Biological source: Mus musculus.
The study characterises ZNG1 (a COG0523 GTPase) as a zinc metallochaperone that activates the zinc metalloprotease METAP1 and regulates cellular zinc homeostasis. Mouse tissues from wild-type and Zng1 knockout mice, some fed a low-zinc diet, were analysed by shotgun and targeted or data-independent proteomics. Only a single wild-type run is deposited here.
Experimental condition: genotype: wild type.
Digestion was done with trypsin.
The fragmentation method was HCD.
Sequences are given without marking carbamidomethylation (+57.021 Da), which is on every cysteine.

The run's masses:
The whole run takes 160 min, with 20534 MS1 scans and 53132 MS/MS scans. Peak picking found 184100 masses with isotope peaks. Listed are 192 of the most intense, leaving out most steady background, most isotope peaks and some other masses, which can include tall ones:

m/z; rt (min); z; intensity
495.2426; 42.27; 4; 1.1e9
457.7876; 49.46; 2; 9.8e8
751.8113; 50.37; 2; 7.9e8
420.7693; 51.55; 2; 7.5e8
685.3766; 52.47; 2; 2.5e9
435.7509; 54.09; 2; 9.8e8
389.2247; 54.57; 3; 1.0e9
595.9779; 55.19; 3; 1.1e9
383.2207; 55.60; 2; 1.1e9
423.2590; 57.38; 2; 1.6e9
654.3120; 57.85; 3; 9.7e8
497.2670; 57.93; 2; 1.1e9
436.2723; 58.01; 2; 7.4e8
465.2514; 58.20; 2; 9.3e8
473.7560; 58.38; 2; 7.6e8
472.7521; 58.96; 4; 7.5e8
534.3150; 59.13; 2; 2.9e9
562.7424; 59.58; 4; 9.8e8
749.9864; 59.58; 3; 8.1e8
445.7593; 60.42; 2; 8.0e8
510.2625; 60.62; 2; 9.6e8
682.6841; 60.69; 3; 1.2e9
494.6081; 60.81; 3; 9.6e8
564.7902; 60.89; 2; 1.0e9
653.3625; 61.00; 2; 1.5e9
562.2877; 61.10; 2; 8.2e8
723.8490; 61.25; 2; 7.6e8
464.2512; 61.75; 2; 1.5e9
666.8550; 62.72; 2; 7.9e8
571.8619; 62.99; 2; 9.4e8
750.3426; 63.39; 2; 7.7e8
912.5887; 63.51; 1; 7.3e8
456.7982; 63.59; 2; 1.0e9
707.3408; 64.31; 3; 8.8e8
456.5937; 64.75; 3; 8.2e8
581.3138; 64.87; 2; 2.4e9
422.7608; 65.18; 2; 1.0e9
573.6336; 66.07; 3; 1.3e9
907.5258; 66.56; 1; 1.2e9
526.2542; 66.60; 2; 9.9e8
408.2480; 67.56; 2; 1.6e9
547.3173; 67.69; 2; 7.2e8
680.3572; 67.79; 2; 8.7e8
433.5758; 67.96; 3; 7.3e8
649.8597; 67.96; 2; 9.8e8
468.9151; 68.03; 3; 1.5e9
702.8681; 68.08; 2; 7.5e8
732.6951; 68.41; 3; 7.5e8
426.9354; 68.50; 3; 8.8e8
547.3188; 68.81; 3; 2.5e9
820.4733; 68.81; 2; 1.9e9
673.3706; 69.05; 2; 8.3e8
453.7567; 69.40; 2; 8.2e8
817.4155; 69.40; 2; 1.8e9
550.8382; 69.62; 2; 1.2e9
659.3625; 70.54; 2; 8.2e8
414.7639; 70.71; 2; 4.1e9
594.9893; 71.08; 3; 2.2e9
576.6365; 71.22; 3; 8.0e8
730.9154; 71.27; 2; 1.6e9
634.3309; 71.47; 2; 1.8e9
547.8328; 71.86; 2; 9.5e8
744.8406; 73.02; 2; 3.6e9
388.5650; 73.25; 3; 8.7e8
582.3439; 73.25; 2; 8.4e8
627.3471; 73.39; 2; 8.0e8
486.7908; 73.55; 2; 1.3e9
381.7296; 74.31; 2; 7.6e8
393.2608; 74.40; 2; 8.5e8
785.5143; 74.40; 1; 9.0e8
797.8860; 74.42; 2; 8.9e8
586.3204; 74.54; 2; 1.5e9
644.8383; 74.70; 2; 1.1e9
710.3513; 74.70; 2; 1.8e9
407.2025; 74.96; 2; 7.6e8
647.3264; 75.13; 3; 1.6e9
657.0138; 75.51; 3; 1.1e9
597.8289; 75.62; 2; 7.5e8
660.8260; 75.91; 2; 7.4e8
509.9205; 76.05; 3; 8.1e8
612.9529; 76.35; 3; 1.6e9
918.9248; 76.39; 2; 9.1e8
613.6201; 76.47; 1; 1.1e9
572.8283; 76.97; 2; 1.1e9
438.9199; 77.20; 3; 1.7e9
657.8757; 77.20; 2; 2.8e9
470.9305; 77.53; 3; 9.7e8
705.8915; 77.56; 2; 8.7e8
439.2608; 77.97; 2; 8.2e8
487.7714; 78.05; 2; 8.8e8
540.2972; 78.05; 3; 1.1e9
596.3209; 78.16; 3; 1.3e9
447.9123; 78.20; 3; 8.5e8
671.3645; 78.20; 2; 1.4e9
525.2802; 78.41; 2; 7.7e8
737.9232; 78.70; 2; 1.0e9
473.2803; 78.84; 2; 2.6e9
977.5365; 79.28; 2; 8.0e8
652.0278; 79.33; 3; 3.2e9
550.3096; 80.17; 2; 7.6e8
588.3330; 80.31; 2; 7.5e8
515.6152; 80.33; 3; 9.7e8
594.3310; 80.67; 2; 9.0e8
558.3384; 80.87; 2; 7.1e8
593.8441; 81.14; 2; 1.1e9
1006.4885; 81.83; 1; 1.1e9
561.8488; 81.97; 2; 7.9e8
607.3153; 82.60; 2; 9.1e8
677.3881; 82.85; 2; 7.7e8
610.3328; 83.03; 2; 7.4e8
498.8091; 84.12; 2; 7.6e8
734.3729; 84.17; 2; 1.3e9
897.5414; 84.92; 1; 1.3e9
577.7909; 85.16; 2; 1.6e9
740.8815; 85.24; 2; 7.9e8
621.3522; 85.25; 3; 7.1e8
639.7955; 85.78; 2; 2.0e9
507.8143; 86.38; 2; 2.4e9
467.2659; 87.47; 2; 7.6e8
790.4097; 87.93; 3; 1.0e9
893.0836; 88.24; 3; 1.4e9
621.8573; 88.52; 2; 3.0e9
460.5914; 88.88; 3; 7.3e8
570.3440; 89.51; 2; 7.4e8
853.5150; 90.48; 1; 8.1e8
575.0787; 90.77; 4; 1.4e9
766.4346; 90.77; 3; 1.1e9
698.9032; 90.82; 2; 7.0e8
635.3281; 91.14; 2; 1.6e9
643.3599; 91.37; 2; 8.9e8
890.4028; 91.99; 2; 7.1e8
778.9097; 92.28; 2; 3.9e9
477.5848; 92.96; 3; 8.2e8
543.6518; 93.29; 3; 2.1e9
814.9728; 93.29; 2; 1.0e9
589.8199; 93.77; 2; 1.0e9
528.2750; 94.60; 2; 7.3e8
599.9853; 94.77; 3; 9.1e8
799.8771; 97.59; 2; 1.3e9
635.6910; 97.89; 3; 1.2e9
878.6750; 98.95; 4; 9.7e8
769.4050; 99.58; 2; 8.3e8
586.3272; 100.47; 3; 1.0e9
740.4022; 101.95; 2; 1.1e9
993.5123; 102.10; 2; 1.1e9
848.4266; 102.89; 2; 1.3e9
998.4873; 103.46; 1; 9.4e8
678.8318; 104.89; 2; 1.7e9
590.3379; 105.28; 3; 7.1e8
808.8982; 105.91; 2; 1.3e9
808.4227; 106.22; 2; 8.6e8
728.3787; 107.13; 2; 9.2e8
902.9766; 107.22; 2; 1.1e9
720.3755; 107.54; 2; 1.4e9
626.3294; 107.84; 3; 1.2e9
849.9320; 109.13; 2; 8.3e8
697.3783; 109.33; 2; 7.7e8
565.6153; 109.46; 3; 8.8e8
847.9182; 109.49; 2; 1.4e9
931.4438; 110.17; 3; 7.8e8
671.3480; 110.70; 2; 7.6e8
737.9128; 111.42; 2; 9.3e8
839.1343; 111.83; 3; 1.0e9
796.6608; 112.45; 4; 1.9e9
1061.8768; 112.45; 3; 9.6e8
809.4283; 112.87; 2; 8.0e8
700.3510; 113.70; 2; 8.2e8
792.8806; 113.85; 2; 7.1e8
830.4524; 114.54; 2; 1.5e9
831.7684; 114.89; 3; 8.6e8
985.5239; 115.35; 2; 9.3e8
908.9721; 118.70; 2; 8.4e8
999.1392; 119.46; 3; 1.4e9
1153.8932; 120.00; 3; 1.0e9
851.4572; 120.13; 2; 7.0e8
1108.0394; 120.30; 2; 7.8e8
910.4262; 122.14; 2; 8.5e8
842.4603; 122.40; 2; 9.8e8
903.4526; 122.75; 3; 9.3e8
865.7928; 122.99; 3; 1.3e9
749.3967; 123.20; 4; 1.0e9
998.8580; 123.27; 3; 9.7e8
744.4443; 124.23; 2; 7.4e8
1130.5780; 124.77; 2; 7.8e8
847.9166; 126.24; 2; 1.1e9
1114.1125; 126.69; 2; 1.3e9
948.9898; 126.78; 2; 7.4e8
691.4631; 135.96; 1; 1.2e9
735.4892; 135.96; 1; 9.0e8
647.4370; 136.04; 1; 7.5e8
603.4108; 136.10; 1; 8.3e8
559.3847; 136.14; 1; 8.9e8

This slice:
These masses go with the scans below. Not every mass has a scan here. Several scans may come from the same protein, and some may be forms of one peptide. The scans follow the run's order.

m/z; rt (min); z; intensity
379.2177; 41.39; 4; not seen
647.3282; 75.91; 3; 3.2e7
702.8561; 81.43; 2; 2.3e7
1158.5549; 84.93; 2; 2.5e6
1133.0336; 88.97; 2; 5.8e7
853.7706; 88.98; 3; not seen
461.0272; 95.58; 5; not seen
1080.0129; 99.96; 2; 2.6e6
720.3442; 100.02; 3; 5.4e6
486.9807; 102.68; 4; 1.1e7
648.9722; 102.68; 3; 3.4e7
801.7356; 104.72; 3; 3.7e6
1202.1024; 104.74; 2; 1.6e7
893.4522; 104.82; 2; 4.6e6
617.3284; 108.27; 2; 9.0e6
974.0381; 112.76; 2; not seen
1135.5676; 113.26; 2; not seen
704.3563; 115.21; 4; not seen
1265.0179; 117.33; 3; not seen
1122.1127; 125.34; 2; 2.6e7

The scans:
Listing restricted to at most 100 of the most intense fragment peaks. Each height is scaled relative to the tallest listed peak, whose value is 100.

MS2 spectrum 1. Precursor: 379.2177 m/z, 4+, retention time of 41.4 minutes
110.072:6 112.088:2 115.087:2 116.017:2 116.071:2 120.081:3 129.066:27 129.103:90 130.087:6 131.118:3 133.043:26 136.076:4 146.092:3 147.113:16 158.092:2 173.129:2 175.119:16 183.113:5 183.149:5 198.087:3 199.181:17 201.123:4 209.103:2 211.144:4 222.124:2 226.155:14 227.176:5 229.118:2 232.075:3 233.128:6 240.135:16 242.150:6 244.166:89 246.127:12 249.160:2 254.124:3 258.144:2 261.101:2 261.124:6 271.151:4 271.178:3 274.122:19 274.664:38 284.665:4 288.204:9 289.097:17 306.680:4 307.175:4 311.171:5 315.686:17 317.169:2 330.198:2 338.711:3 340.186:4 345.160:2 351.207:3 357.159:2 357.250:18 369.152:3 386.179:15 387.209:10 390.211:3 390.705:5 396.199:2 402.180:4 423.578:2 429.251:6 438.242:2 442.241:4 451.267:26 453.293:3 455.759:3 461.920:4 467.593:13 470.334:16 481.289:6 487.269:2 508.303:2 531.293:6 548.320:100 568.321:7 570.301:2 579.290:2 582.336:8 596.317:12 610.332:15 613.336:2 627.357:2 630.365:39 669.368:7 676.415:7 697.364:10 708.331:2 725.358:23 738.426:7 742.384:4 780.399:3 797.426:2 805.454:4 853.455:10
Peak annotations:
548.320: y4
274.664: y4^2
451.267: y3
175.119: y1
386.179: internal DNR
467.593: y11^3
596.317: b5
288.204: y2
568.321: a5
676.415: y5
531.293: y4-17
481.289: internal NRPL
429.251: y10^3
201.123: a2
136.076: Imm-Y
340.186: internal PLE
805.454: y6
338.711: y5^2
271.178: y2-17
112.088: Imm-R-17
508.303: y8^2
158.092: y1-17
579.290: b5-17
229.118: b2
330.198: y5-17^2
Putative peptide: IDNRPLEKPYIR, probability 0.99

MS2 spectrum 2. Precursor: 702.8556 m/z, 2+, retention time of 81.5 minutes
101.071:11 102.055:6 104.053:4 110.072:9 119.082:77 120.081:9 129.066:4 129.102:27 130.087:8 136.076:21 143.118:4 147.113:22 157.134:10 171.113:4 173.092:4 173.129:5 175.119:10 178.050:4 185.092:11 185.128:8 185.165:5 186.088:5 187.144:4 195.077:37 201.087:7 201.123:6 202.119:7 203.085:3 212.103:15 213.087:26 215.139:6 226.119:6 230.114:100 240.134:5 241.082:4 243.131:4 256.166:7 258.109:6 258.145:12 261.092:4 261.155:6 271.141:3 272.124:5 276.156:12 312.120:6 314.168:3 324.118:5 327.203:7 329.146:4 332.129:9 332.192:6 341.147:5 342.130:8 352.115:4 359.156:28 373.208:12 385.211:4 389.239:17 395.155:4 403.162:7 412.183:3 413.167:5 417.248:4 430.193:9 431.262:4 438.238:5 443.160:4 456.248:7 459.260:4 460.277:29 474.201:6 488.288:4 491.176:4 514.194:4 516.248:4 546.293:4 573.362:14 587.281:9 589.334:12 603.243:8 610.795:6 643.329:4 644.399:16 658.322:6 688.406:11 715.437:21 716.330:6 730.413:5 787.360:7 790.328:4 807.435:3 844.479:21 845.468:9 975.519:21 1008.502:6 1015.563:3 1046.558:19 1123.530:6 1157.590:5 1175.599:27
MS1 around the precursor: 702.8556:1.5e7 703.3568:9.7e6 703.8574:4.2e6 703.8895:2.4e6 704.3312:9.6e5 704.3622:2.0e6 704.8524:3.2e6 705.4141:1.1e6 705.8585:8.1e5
Peak annotations:
230.114: b2
460.277: y4
359.156: b3
1175.599: y11
129.102: y1-18
213.087: b2-17
147.113: y1
715.437: y7
844.479: y8
975.519: y9
1046.558: y10
389.239: y3
644.399: y6
212.103: b2-18
573.362: y5
276.156: y2
258.145: y2-18
101.071: Imm-Q
157.134: internal AL-28
430.193: b4
332.129: internal EAM
130.087: y1-17
342.130: b3-17
185.128: internal AL
202.119: a2
256.166: internal AAL
327.203: internal AALA
201.087: internal EA
403.162: internal AMEA
102.055: Imm-E
258.109: internal QE
341.147: b3-18
272.124: internal EAA
413.167: b4-17
1157.590: y11-18
261.092: internal ME
104.053: Imm-M
385.211: internal EAAL
329.146: internal QEA
643.329: y12-18^2
173.092: internal EA-28
203.085: internal AM
412.183: b4-18
Putative peptide: TQEAMEAALALEK, probability 0.99

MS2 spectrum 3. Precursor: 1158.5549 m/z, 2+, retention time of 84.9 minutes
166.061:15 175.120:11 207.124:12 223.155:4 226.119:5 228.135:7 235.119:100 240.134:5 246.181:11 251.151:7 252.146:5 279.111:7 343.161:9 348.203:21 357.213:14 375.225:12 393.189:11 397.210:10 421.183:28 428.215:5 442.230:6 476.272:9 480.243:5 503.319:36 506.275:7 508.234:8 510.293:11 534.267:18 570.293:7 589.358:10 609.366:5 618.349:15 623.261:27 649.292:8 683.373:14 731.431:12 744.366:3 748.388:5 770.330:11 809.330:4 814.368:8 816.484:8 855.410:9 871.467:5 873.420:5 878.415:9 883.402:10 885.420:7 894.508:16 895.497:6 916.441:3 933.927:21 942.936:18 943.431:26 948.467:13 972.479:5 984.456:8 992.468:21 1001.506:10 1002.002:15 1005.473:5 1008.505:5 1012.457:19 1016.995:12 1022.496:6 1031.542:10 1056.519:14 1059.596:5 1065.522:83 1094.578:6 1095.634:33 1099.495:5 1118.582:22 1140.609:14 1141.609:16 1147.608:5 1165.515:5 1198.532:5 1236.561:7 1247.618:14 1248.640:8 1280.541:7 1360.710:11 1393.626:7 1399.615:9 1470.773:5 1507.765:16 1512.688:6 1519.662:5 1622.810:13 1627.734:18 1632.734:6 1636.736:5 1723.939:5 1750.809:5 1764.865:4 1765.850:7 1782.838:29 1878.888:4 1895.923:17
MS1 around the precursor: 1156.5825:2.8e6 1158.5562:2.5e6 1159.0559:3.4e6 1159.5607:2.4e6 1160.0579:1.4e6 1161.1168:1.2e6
Peak annotations:
1065.522: y17^2
503.319: y4
1782.838: y14
421.183: b4
623.261: internal PHLCD
1118.582: y9
348.203: internal PHL
534.267: b5
1895.923: y15
1507.765: y12
618.349: y5
1056.519: y17-18^2
1247.618: y10
357.213: y3-18
1622.810: y13
948.467: y15^2
731.431: y6
1016.995: y16^2
375.225: y3
246.181: y2
1360.710: y11
770.330: internal PHLCDF
393.189: a4
883.402: y14-17^2
1031.542: y8
508.234: internal PHLC
506.275: a5
1198.532: b10
809.330: b7
1878.888: y15-17
Putative peptide: ADPHLCDFLESHYLDKEVK, probability 0.99

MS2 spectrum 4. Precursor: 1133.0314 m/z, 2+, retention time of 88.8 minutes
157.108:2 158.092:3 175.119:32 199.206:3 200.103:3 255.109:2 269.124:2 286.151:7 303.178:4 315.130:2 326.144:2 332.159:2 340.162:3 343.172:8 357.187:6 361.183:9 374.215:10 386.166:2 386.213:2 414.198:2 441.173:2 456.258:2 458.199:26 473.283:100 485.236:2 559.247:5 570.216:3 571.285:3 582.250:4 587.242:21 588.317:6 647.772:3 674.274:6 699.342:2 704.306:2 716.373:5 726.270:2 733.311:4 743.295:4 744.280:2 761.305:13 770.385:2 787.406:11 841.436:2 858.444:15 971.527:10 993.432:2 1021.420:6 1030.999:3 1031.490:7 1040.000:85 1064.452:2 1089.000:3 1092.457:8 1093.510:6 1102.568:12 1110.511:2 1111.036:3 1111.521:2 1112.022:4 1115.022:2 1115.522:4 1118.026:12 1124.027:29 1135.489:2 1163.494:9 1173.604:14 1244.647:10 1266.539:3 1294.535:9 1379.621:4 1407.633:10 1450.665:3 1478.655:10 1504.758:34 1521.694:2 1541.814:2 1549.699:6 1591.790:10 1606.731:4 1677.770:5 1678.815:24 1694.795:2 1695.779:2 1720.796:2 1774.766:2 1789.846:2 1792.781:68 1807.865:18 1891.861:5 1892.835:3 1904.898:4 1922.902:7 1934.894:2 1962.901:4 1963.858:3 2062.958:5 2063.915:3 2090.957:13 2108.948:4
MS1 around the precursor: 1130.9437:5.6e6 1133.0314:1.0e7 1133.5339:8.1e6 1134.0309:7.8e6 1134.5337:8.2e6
Peak annotations:
473.283: y4
1040.000: y19^2
1792.781: b17
1504.758: y14
175.119: y1
1124.027: p-18^2
458.199: b4
1678.815: y16
587.242: b5
1807.865: y17
858.444: y8
1173.604: y11
761.305: b7
2090.957: b20
1102.568: y10
787.406: y7
971.527: y9
1407.633: b13
374.215: y3
1478.655: b14
1591.790: y15
1244.647: y12
1294.535: b12
1163.494: b11
1092.457: b10
343.172: b3
1031.490: y19-17^2
1922.902: y18
286.151: y2-17
357.187: y3-17
1549.699: b15
588.317: y5
1021.420: b9
674.274: b6
559.247: a5
1891.861: b18
716.373: y6
1677.770: b16
2062.958: a20
1904.898: y18-18
1379.621: a13
1962.901: b19
733.311: a7
303.178: y2
743.295: b7-18
582.250: b11^2
200.103: internal AQ
158.092: y1-17
570.216: b5-17
571.285: y5-17
1450.665: a14
1089.000: y20-17^2
1266.539: a12
1030.999: y19-18^2
647.772: b12^2
456.258: y4-17
744.280: b7-17
386.166: internal AAQD
770.385: y7-17
704.306: b13^2
326.144: b3-17
414.198: internal AQDV
1521.694: a15
332.159: internal PYA
699.342: y6-17
993.432: a9
315.130: internal AQD
1774.766: b17-18
441.173: b4-17
1934.894: a19
157.108: y1-18
1789.846: y17-18
Putative peptide: ADRDESSPYAAMLAAQDVAQR, probability 0.99

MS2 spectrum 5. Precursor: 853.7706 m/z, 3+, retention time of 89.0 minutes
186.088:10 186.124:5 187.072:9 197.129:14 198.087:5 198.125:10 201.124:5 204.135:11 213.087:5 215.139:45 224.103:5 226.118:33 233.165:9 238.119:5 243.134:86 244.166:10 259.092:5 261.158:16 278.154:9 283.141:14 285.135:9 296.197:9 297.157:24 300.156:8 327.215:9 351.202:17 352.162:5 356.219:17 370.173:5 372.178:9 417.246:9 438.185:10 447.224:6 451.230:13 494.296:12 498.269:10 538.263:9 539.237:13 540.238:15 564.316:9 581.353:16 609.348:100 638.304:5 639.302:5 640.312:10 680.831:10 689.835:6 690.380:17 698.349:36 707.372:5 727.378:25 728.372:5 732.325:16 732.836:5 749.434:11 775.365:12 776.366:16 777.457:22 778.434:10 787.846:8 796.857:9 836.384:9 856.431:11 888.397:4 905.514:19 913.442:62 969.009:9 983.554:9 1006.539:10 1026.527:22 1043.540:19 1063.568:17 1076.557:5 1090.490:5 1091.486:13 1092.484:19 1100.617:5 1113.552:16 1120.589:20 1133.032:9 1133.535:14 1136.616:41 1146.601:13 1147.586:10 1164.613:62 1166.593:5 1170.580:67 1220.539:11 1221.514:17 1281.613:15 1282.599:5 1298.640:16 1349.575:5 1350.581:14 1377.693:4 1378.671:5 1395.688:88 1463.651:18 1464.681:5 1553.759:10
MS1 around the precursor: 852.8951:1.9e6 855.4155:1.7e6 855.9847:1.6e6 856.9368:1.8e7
Peak annotations:
609.348: b6
1395.688: y12
1170.580: y10
1164.613: b12
913.442: y7
1136.616: a12
698.349: y12^2
226.118: y3^2
727.378: y5
297.157: internal QPA
1026.527: y8
1063.568: b11
581.353: a6
1113.552: y9
1298.640: y11
261.158: internal LF
1281.613: y11-17
283.141: internal GPQ
451.230: y3
1146.601: b12-18
186.088: internal QG
1147.586: b12-17
1553.759: y14
1006.539: b10
327.215: b3
564.316: y4
233.165: internal LF-28
187.072: internal GE
300.156: internal LGE
689.835: y12-17^2
201.124: internal SL
1378.671: y12-17
370.173: internal PQGS
1377.693: y12-18
Putative peptide: RVAGPQPAQTGTPQGSLGEYLFER, probability 0.99

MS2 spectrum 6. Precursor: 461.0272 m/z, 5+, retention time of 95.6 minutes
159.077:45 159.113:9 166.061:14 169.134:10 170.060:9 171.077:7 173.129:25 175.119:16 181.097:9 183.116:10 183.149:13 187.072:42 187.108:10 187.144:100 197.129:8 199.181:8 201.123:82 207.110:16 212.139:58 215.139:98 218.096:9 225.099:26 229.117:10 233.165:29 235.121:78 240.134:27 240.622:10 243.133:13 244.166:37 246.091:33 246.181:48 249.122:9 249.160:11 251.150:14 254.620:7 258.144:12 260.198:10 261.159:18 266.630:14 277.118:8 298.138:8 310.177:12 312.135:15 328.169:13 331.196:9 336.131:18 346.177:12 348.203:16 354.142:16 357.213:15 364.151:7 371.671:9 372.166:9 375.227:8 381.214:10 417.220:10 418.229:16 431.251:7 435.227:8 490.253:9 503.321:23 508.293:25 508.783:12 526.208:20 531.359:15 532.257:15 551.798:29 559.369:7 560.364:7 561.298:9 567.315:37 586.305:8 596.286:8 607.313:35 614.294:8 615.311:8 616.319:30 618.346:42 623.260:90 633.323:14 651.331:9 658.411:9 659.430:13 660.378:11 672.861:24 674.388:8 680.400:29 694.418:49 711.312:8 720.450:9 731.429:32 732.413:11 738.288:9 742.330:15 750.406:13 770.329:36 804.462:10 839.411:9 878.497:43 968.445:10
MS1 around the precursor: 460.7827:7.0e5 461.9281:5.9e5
Peak annotations:
623.260: internal PHLCD
246.181: y2
159.077: a2
878.497: y7
187.072: b2
618.346: y5
770.329: internal PHLCDF
607.313: y10-18^2
731.429: y6
616.319: y10^2
551.798: y9^2
672.861: y11^2
503.321: y4
526.208: internal HLCD
336.131: internal ESH-18
348.203: internal PHL
354.142: internal ESH
357.213: y3-18
372.166: internal SHF
375.227: y3
Putative peptide: ADPHLCDFLESHFLDKEVK as its M+1 isotope, probability 0.99

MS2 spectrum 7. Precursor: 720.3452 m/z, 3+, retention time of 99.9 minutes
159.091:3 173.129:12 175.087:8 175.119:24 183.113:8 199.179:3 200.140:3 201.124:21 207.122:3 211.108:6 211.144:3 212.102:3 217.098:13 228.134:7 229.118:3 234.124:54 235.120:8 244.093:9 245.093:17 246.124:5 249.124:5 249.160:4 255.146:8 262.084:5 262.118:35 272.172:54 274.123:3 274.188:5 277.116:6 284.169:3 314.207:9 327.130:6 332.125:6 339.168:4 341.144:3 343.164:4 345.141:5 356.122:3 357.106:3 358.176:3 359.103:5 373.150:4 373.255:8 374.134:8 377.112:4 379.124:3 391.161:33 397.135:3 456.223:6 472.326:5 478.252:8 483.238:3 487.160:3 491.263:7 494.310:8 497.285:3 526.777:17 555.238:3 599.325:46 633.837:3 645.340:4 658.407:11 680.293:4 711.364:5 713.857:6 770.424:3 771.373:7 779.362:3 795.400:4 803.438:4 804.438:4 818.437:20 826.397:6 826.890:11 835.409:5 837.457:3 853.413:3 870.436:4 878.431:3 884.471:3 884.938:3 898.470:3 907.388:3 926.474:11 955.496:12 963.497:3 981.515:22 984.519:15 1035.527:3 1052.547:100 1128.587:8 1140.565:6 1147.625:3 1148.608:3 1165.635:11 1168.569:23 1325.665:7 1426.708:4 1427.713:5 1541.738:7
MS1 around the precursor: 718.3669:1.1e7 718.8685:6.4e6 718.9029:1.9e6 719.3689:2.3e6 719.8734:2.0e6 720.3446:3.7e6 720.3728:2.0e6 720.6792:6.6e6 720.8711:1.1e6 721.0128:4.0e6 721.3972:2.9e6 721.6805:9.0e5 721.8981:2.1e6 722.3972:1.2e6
Peak annotations:
1052.547: y8
234.124: a2
262.118: b2
391.161: b3
175.119: y1
201.124: internal EV-28
818.437: y6
245.093: b2-17
526.777: y8^2
955.496: y7
826.890: y13-17^2
1165.635: y9
658.407: y5
244.093: internal QD
373.255: y3
235.120: internal PH
374.134: b3-17
478.252: y7^2
1325.665: y10
228.134: internal VQ
771.373: y12^2
1541.738: y12
277.116: internal FE
211.108: internal EV-18
327.130: internal QDT-18
713.857: y11^2
826.397: y13-18^2
472.326: y4
262.084: internal TC
274.188: y2
835.409: y13^2
249.124: internal FE-28
345.141: internal QDT
359.103: internal DTC-18
1427.713: y11 M+1
1426.708: y11
343.164: internal VQD
373.150: b3-18
377.112: internal DTC
1035.527: y8-17
884.938: y14^2
200.140: internal VQ-28
159.091: Imm-W
1148.608: y9-17
211.144: internal LP
229.118: internal EV
274.123: internal CL
207.122: internal PH-28
Putative peptide: NFEVQDTCLPHCWVVVR, probability 0.99

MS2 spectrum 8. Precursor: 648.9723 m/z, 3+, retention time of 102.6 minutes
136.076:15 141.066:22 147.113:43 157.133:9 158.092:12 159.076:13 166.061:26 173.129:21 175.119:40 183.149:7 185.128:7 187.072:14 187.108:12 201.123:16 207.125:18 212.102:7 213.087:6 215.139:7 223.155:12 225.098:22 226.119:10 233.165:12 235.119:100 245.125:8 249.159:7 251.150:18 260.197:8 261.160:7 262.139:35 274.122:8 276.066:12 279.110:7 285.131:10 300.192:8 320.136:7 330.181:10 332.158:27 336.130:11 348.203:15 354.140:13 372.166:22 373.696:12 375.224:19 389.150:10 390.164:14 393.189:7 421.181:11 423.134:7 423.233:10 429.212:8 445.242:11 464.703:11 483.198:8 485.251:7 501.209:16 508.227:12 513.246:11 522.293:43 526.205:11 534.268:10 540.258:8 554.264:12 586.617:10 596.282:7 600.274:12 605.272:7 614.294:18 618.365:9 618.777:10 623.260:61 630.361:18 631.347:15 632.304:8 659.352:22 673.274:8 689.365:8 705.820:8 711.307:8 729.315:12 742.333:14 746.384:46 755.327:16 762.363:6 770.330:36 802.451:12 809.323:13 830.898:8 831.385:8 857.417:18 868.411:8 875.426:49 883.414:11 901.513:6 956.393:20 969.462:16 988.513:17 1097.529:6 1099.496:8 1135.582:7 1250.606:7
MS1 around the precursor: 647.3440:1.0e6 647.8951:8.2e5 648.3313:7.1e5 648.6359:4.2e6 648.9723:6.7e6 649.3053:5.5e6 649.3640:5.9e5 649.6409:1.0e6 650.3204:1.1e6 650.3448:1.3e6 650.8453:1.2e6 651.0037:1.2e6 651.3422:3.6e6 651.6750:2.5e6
Peak annotations:
623.260: internal PHLCD
875.426: y7
746.384: y6
522.293: y4
147.113: y1
770.330: internal PHLCDF
262.139: y2
372.166: internal SHF
659.352: y5
956.393: b8
375.224: y3
857.417: y7-18
988.513: y8
501.209: internal ESHF
348.203: internal PHL
187.072: b2
354.140: internal ESH
809.323: b7
159.076: a2
373.696: y6^2
554.264: y13^3
526.205: internal HLCD
421.181: b4
513.246: internal HFLD
336.130: internal ESH-18
586.617: y14^3
534.268: b5
330.181: y5^2
389.150: internal LCD
705.820: y11^2
429.212: y7-18^2
830.898: y13^2
1250.606: y10
423.134: internal CDF
485.251: internal SHFL
1135.582: y9
393.189: a4
762.363: y12^2
Putative peptide: ADPHLCDFLESHFLDK as its M+1 isotope, probability 0.99

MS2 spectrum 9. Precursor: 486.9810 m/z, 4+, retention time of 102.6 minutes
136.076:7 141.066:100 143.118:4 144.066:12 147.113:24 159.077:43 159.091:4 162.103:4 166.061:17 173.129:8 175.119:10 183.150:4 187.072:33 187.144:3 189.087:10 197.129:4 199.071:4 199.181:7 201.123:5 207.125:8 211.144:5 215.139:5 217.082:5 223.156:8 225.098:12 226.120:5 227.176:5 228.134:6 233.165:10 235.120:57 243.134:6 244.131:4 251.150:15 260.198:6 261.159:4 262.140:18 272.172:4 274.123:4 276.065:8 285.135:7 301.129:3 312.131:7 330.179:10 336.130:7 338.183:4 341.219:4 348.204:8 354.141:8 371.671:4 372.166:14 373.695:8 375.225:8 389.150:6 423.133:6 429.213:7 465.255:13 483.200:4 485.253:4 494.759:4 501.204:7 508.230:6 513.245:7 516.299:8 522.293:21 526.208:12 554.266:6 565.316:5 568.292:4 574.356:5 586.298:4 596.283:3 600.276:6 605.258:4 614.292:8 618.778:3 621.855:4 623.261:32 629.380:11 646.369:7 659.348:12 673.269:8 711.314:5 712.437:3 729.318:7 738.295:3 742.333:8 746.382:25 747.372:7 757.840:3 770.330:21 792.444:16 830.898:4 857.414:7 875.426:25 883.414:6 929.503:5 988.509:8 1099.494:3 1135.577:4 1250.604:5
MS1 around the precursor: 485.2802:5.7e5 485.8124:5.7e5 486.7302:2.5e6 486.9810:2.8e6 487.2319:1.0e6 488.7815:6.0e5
Peak annotations:
159.077: a2
187.072: b2
623.261: internal PHLCD
746.382: y6
875.426: y7
147.113: y1
522.293: y4
770.330: internal PHLCDF
262.140: y2
372.166: internal SHF
526.208: internal HLCD
659.348: y5
330.179: y5^2
988.509: y8
375.225: y3
348.204: internal PHL
373.695: y6^2
354.141: internal ESH
857.414: y7-18
336.130: internal ESH-18
513.245: internal HFLD
429.213: y7-18^2
389.150: internal LCD
508.230: internal PHLC
423.133: internal CDF
554.266: y13^3
1250.604: y10
1135.577: y9
494.759: y8^2
244.131: y2-18
568.292: y9^2
485.253: internal SHFL
830.898: y13^2
Putative peptide: ADPHLCDFLESHFLDK as its M+1 isotope, probability 0.99

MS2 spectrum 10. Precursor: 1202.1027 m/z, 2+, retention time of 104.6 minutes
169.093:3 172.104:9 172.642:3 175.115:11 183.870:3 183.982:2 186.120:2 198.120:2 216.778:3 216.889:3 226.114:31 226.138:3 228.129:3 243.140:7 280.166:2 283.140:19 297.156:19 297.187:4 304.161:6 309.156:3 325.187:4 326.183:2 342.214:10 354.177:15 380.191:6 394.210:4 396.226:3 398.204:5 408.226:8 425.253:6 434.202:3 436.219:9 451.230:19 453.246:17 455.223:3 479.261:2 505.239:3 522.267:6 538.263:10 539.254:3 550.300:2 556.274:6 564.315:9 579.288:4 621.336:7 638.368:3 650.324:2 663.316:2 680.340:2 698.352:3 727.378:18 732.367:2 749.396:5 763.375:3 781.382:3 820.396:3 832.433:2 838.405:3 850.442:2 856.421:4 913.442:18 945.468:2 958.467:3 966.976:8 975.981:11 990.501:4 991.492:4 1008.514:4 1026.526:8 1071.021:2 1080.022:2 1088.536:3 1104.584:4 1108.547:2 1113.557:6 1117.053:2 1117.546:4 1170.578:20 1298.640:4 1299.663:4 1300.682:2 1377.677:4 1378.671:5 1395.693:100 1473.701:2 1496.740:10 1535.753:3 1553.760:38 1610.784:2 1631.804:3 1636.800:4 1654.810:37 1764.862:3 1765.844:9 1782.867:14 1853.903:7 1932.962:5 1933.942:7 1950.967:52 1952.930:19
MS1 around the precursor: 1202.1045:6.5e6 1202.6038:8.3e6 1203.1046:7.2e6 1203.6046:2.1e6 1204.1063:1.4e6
Compared with scan 5, this peptide measures about 156.10 Da lighter. The peaks in common include that scan's y7, y8, y9, y10, y11, y12, y12^2 and y14. Moved by the same mass: scan 5's b6 to 453.246 (b5 here), b10 to 850.442 (b9 here), b12 to 1008.514 (b11 here).
Peak annotations:
1395.693: y12
1950.967: y18
1553.760: y14
1654.810: y15
1170.578: y10
297.156: internal QPA
283.140: internal GPQ
451.230: y3
913.442: y7
727.378: y5
453.246: b5
354.177: internal AGPQ
1782.867: y16
975.981: y18^2
1496.740: y13
564.315: y4
436.219: b5-17
1765.844: y16-17
966.976: y18-18^2
1026.526: y8
621.336: b7
1933.942: y18-17
1853.903: y17
1113.557: y9
425.253: a5
556.274: internal PAQTGT
304.161: y2
380.191: internal GPQP
522.267: internal PQPAQ
749.396: b8
1378.671: y12-17
1932.962: y18-18
398.204: internal PAQT
394.210: internal PQPA
856.421: y6
1008.514: b11
1377.677: b15
1117.546: y21^2 M+1
1636.800: y15-18
991.492: b11-17
325.187: b4
990.501: b11-18
1298.640: y11
698.352: y12^2
1764.862: y16-18
1535.753: y14-18
838.405: y6-18
434.202: y3-17
455.223: internal PAQTG
1088.536: y20^2
550.300: b6
850.442: b9
1117.053: y21^2
832.433: b9-18
732.367: b8-17
1080.022: y20-17^2
Putative peptide: VAGPQPAQTGTPQGSLGEYLFER, probability 0.99

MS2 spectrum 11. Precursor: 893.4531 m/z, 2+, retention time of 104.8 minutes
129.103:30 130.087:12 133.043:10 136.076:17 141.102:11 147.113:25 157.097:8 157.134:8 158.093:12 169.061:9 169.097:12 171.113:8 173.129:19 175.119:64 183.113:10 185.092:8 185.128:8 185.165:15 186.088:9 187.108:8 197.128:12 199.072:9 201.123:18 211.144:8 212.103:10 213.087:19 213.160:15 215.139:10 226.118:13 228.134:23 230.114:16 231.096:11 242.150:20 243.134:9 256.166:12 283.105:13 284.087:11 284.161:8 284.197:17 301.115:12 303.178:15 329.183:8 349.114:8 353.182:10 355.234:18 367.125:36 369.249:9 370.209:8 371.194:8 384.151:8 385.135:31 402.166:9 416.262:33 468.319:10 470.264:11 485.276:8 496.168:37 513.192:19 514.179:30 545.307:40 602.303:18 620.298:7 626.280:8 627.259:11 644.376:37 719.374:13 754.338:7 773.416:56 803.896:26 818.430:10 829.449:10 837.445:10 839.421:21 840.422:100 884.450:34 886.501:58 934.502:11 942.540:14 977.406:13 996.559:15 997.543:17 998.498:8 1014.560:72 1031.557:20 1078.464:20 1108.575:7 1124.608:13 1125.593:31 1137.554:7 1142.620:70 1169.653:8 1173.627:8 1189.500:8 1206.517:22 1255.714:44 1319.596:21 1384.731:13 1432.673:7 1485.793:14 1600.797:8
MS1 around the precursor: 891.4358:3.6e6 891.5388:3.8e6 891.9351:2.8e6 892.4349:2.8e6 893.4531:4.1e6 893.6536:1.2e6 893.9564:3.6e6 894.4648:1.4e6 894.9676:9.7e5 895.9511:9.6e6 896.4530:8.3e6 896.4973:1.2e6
Peak annotations:
1014.560: y8
1142.620: y9
175.119: y1
886.501: y7
773.416: y6
545.307: y4
644.376: y5
884.450: p-18^2
416.262: y3
1125.593: y9-17
385.135: b4-17
514.179: b5-17
242.150: internal LQ
513.192: b5-18
213.087: internal TE-18
303.178: y2
996.559: y8-18
1485.793: y12
1124.608: y9-18
283.105: b3-18
301.115: b3
158.093: a2
231.096: internal TE
284.087: b3-17
470.264: internal QLEV
627.259: b6-17
353.182: internal ELQ-18
215.139: internal EL-28
169.061: b2-17
243.134: internal EL
186.088: b2
402.166: b4
384.151: b4-18
370.209: internal LQQ
371.194: internal ELQ
626.280: b6-18
754.338: b7-18
Putative peptide: QGDTELQQLEVELQR, probability 0.99

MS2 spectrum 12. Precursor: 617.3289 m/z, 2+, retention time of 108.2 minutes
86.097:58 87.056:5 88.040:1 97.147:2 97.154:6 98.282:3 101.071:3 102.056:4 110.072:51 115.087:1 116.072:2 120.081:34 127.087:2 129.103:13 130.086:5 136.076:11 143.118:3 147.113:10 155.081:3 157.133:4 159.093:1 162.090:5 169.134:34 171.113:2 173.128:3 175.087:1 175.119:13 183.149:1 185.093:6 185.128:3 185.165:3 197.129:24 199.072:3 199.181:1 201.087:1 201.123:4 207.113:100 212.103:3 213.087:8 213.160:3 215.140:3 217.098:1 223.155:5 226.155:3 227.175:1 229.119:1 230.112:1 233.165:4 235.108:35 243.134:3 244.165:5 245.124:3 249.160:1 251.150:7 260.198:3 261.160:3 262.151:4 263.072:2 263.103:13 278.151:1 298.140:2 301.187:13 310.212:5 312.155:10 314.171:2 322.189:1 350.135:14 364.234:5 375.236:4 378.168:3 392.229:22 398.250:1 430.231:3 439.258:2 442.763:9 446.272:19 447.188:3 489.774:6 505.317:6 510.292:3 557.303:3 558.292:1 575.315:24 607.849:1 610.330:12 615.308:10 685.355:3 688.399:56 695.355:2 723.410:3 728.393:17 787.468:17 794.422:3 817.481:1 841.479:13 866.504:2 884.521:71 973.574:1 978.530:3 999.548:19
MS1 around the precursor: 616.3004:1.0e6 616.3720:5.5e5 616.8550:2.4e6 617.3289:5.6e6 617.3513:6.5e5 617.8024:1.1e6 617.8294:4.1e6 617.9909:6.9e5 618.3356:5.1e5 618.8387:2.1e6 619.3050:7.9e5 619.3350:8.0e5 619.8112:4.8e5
Peak annotations:
207.113: a2
884.521: y8
86.097: Imm-L/I
688.399: y6
235.108: b2
120.081: Imm-F
169.134: internal PV-28
575.315: y5
197.129: internal PV
999.548: y9
446.272: y4
787.468: y7
350.135: b3
175.119: y1
263.103: internal FD
312.155: internal DPV
442.763: y8^2
213.087: internal DP
185.093: internal DP-28
310.212: internal PVL
375.236: y3
157.133: internal AL-28
201.123: internal LS
262.151: y2
102.056: Imm-E
245.124: y2-17
185.165: internal VL-28
447.188: b4
243.134: internal LE
215.140: internal LE-28
510.292: internal PVLEA
557.303: y5-18
173.128: internal LS-28
213.160: internal VL
185.128: internal AL
314.171: internal LEA
439.258: internal PVLE
866.504: y8-18
558.292: y5-17
217.098: b2-18
201.087: internal EA
88.040: Imm-D
Putative peptide: SFDPVLEALSR, probability 0.99

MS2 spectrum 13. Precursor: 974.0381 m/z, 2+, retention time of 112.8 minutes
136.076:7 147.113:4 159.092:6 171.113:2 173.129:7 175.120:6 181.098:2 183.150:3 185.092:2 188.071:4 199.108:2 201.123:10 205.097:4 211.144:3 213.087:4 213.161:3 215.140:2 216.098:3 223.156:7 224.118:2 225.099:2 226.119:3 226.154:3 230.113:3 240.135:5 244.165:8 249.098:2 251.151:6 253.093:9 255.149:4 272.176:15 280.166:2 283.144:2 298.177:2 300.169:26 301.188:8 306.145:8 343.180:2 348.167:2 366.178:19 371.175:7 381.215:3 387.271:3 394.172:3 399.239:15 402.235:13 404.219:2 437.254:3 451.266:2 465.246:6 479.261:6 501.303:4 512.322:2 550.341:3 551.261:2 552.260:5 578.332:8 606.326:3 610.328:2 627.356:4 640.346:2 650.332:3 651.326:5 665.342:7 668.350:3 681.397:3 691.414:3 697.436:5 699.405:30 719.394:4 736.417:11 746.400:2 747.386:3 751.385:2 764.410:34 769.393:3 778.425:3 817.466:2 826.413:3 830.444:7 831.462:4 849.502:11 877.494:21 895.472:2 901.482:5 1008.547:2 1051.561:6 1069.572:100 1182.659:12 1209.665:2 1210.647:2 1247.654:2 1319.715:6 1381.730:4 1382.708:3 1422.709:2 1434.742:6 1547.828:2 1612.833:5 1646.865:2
Peak annotations:
1069.572: y11
764.410: b6
699.405: y7
300.169: b2
877.494: b7
366.178: internal IDH
399.239: b3
272.176: a2
402.235: y4
1182.659: y12
849.502: a7
736.417: a6
201.123: internal TV
253.093: internal DH
301.188: y3
244.165: y2
830.444: y8
173.129: internal TV-28
371.175: internal PAAM
223.156: internal HI-28
159.092: Imm-W
251.151: internal HI
1319.715: y13
479.261: internal IDHI
1434.742: y14
465.246: internal VIDH
1051.561: y11-18
901.482: y9
240.135: internal PAA
147.113: y1
627.356: b5
501.303: y5
211.144: internal IP
213.161: internal LV
226.154: y2-18
183.150: internal IP-28
681.397: y7-18
1247.654: b11
1547.828: y15
512.322: b4
199.108: internal PT
181.098: internal PT-18
746.400: b6-18
225.099: internal DH-28
171.113: internal PT-28
298.177: internal PTV
280.166: internal PTV-18
Putative peptide: WLVIDHIPAAMPTVTGPK as its M+1 isotope, probability 0.99

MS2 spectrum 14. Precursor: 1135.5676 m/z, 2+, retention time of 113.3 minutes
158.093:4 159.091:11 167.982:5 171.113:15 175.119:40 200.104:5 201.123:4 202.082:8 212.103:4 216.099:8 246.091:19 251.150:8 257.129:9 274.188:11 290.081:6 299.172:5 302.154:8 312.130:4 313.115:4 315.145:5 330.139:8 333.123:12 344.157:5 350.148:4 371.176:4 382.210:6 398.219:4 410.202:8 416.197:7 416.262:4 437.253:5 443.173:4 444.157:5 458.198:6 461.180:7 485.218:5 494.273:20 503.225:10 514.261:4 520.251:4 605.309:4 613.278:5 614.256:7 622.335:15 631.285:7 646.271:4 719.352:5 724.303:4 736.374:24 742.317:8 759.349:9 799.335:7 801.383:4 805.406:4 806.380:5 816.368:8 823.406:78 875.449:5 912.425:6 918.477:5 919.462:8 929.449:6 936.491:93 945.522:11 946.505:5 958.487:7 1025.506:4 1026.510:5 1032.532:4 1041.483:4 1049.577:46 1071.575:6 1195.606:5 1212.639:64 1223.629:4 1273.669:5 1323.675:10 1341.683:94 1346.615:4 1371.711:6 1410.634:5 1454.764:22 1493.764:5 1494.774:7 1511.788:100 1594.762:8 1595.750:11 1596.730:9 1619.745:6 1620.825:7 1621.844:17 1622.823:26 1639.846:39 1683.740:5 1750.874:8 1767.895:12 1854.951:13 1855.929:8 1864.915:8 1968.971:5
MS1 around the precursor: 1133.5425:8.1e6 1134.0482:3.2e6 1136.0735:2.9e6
Peak annotations:
1511.788: y13
1341.683: y11
936.491: y8
823.406: y7
1212.639: y10
1049.577: y9
175.119: y1
1639.846: y14
1622.823: y14-17
736.374: y6
1454.764: y12
494.273: y4
246.091: internal MN
1621.844: y14-18
171.113: b2
622.335: y5
1854.951: y16
333.123: internal MNS
1767.895: y15
274.188: y2
503.225: b5
1323.675: y11-18
759.349: b7
816.368: b8
302.154: b3
919.462: y8-17
330.139: internal NSQ
742.317: b7-17
1750.874: y15-17
216.099: internal SQ
202.082: internal NS
1494.774: y13-17
416.197: b4
799.335: b8-17
461.180: internal MNSQ
614.256: b6-17
631.285: b6
458.198: internal NSQQ
929.449: b9
912.425: b9-17
719.352: y6-17
1968.971: y17
1195.606: y10-17
613.278: b6-18
299.172: internal QGI
806.380: y7-17
437.253: y3
344.157: internal SQQ
918.477: y8-18
875.449: y15-18^2
1493.764: y13-18
485.218: b5-18
201.123: internal LS
605.309: y5-17
312.130: internal NSQ-18
158.093: y1-17
Putative peptide: AVMNSQQGIEYILSNQGYVR, probability 0.99

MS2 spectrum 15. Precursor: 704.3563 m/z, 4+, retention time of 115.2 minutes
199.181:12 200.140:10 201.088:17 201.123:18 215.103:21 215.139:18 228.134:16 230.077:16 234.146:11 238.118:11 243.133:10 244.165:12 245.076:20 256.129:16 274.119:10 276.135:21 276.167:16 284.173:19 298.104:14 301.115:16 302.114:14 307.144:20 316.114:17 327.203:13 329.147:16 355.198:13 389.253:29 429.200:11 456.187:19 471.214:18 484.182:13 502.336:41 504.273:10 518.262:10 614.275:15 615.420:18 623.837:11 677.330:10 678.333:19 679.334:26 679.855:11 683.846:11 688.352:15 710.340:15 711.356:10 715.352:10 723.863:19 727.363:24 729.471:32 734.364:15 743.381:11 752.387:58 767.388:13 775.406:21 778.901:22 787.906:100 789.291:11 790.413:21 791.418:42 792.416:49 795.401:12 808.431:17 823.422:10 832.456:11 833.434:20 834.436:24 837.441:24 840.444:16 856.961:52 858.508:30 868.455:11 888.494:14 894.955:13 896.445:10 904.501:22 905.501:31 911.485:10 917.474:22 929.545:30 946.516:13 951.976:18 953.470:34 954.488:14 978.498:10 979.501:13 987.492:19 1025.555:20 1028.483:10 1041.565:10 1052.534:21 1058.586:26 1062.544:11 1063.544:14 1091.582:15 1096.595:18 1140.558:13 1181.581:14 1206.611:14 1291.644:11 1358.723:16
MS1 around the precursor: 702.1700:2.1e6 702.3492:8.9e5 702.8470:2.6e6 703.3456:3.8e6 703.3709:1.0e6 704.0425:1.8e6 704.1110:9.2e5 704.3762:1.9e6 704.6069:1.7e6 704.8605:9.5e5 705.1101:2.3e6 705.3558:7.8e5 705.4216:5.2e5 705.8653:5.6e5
Peak annotations:
856.961: y15^2
904.501: y16-18^2
215.103: b2
775.406: y6
1025.555: y8
1096.595: y9
808.431: y14^2
1358.723: y11
888.494: y7
789.291: b7
234.146: y2
1291.644: y23-18^2
504.273: y8-18^2
Putative peptide: DVDEDNTVTIPSAVYVAHLYHQISK, probability 0.90
Likely also present: ALINADELANDVAGAEALLDRHQEHK [z=4] - y2 284.173, y5 678.333, b7 727.363, y6 834.436, b8 840.444, b9 911.485, y8 1062.544, b11 1140.558

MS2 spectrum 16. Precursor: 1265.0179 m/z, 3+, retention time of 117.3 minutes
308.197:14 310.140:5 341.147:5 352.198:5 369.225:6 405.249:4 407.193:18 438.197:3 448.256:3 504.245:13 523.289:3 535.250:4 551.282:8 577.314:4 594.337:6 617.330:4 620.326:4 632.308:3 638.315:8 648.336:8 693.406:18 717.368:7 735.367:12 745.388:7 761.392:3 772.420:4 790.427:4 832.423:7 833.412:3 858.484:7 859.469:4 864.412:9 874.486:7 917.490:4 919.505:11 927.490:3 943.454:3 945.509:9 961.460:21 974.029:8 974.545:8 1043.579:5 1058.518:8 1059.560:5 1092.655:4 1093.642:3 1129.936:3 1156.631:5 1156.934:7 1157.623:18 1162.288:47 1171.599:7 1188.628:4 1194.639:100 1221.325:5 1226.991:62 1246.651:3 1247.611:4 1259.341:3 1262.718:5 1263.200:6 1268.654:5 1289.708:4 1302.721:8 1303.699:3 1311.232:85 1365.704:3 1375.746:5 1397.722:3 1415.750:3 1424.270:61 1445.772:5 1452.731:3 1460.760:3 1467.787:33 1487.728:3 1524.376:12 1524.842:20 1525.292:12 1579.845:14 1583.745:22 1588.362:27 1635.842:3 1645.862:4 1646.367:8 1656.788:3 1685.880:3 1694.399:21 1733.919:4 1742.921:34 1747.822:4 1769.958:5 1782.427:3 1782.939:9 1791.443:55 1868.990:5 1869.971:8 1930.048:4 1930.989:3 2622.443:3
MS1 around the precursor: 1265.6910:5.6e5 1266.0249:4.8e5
Peak annotations:
1194.639: y34^3
1311.232: y25^2
1226.991: y35^3
1424.270: y27^2
1791.443: y34^2
1162.288: y33^3
1742.921: y33^2
1467.787: y28^2
1588.362: y30^2
1694.399: y32^2
407.193: internal PPPD
693.406: y6
1157.623: y22^2
1579.845: y30-17^2
308.197: b3
504.245: internal PPPPD
919.505: y8
945.509: b9
1782.939: y34-17^2
1302.721: y25-17^2
551.282: internal PPDQL
974.029: y18^2
648.336: internal PPPDQL
638.315: internal PPDQLS
1646.367: y31^2 M+1
745.388: b7
1171.599: b11
594.337: y5
369.225: y3
310.140: internal PPD
1268.654: b12
1375.746: y26^2
352.198: y3-17
341.147: internal PDQ
1930.048: y18-17
405.249: b4
535.250: internal PPPDQ
1733.919: y33-18^2
577.314: y5-17
617.330: b6
1645.862: y31^2
438.197: internal PPDQ
1415.750: y27-17^2
1365.704: b13
1685.880: y32-17^2
927.490: b9-18
632.308: internal PPPPDQ
Putative peptide: LPPPPDQLSPEPPLPAAQPLTSASTLTRPEVPQPPR as its M+1 isotope, probability 0.98

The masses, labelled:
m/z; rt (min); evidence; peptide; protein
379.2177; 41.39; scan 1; IDNRPLEKPYIR; Prrc2c
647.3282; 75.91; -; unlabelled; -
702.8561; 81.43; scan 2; TQEAMEAALALEK; Ftl2
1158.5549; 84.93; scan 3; ADPHLCDFLESHYLDKEVK; a variant or close relative of Ftl2
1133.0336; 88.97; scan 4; ADRDESSPYAAMLAAQDVAQR; Rps14
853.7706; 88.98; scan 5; RVAGPQPAQTGTPQGSLGEYLFER; Ftl2
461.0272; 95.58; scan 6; ADPHLCDFLESHFLDKEVK as its M+1 isotope; Ftl2
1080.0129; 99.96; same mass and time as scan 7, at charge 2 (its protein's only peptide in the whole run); NFEVQDTCLPHCWVVVR; Thg1l (rests on one peptide)
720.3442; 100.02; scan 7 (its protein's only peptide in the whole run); NFEVQDTCLPHCWVVVR; Thg1l (rests on one peptide)
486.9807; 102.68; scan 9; ADPHLCDFLESHFLDK as its M+1 isotope; Ftl2
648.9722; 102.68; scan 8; ADPHLCDFLESHFLDK as its M+1 isotope; Ftl2
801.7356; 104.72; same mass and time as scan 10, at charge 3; VAGPQPAQTGTPQGSLGEYLFER; Ftl2
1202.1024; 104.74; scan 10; VAGPQPAQTGTPQGSLGEYLFER; Ftl2
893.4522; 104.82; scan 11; QGDTELQQLEVELQR; Spc24
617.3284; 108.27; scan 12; SFDPVLEALSR; Cc2d1a
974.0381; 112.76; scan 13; WLVIDHIPAAMPTVTGPK as its M+1 isotope; Cc2d1a
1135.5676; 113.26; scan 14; AVMNSQQGIEYILSNQGYVR; Inf2
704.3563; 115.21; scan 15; DVDEDNTVTIPSAVYVAHLYHQISK; Spc24
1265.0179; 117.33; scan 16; LPPPPDQLSPEPPLPAAQPLTSASTLTRPEVPQPPR as its M+1 isotope; Cc2d1a
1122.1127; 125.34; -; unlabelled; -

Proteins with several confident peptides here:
- Scans 2, 3, 5, 6, 8, 9 and 10: 6 peptides of Ferritin (Ftl2, Q3ULW5) or of its close relatives.
- Scans 11 and 15: 2 peptides of Kinetochore protein Spc24 (Spc24, Q9D083). These scans cover residues 75-89 and 124-148 of its 201 residues.
- Scans 12, 13 and 16: 3 peptides of Coiled-coil and C2 domain-containing protein 1A (Cc2d1a, Q8K1A6). These scans cover residues 285-295, 304-339 and 799-816 of its 943 residues.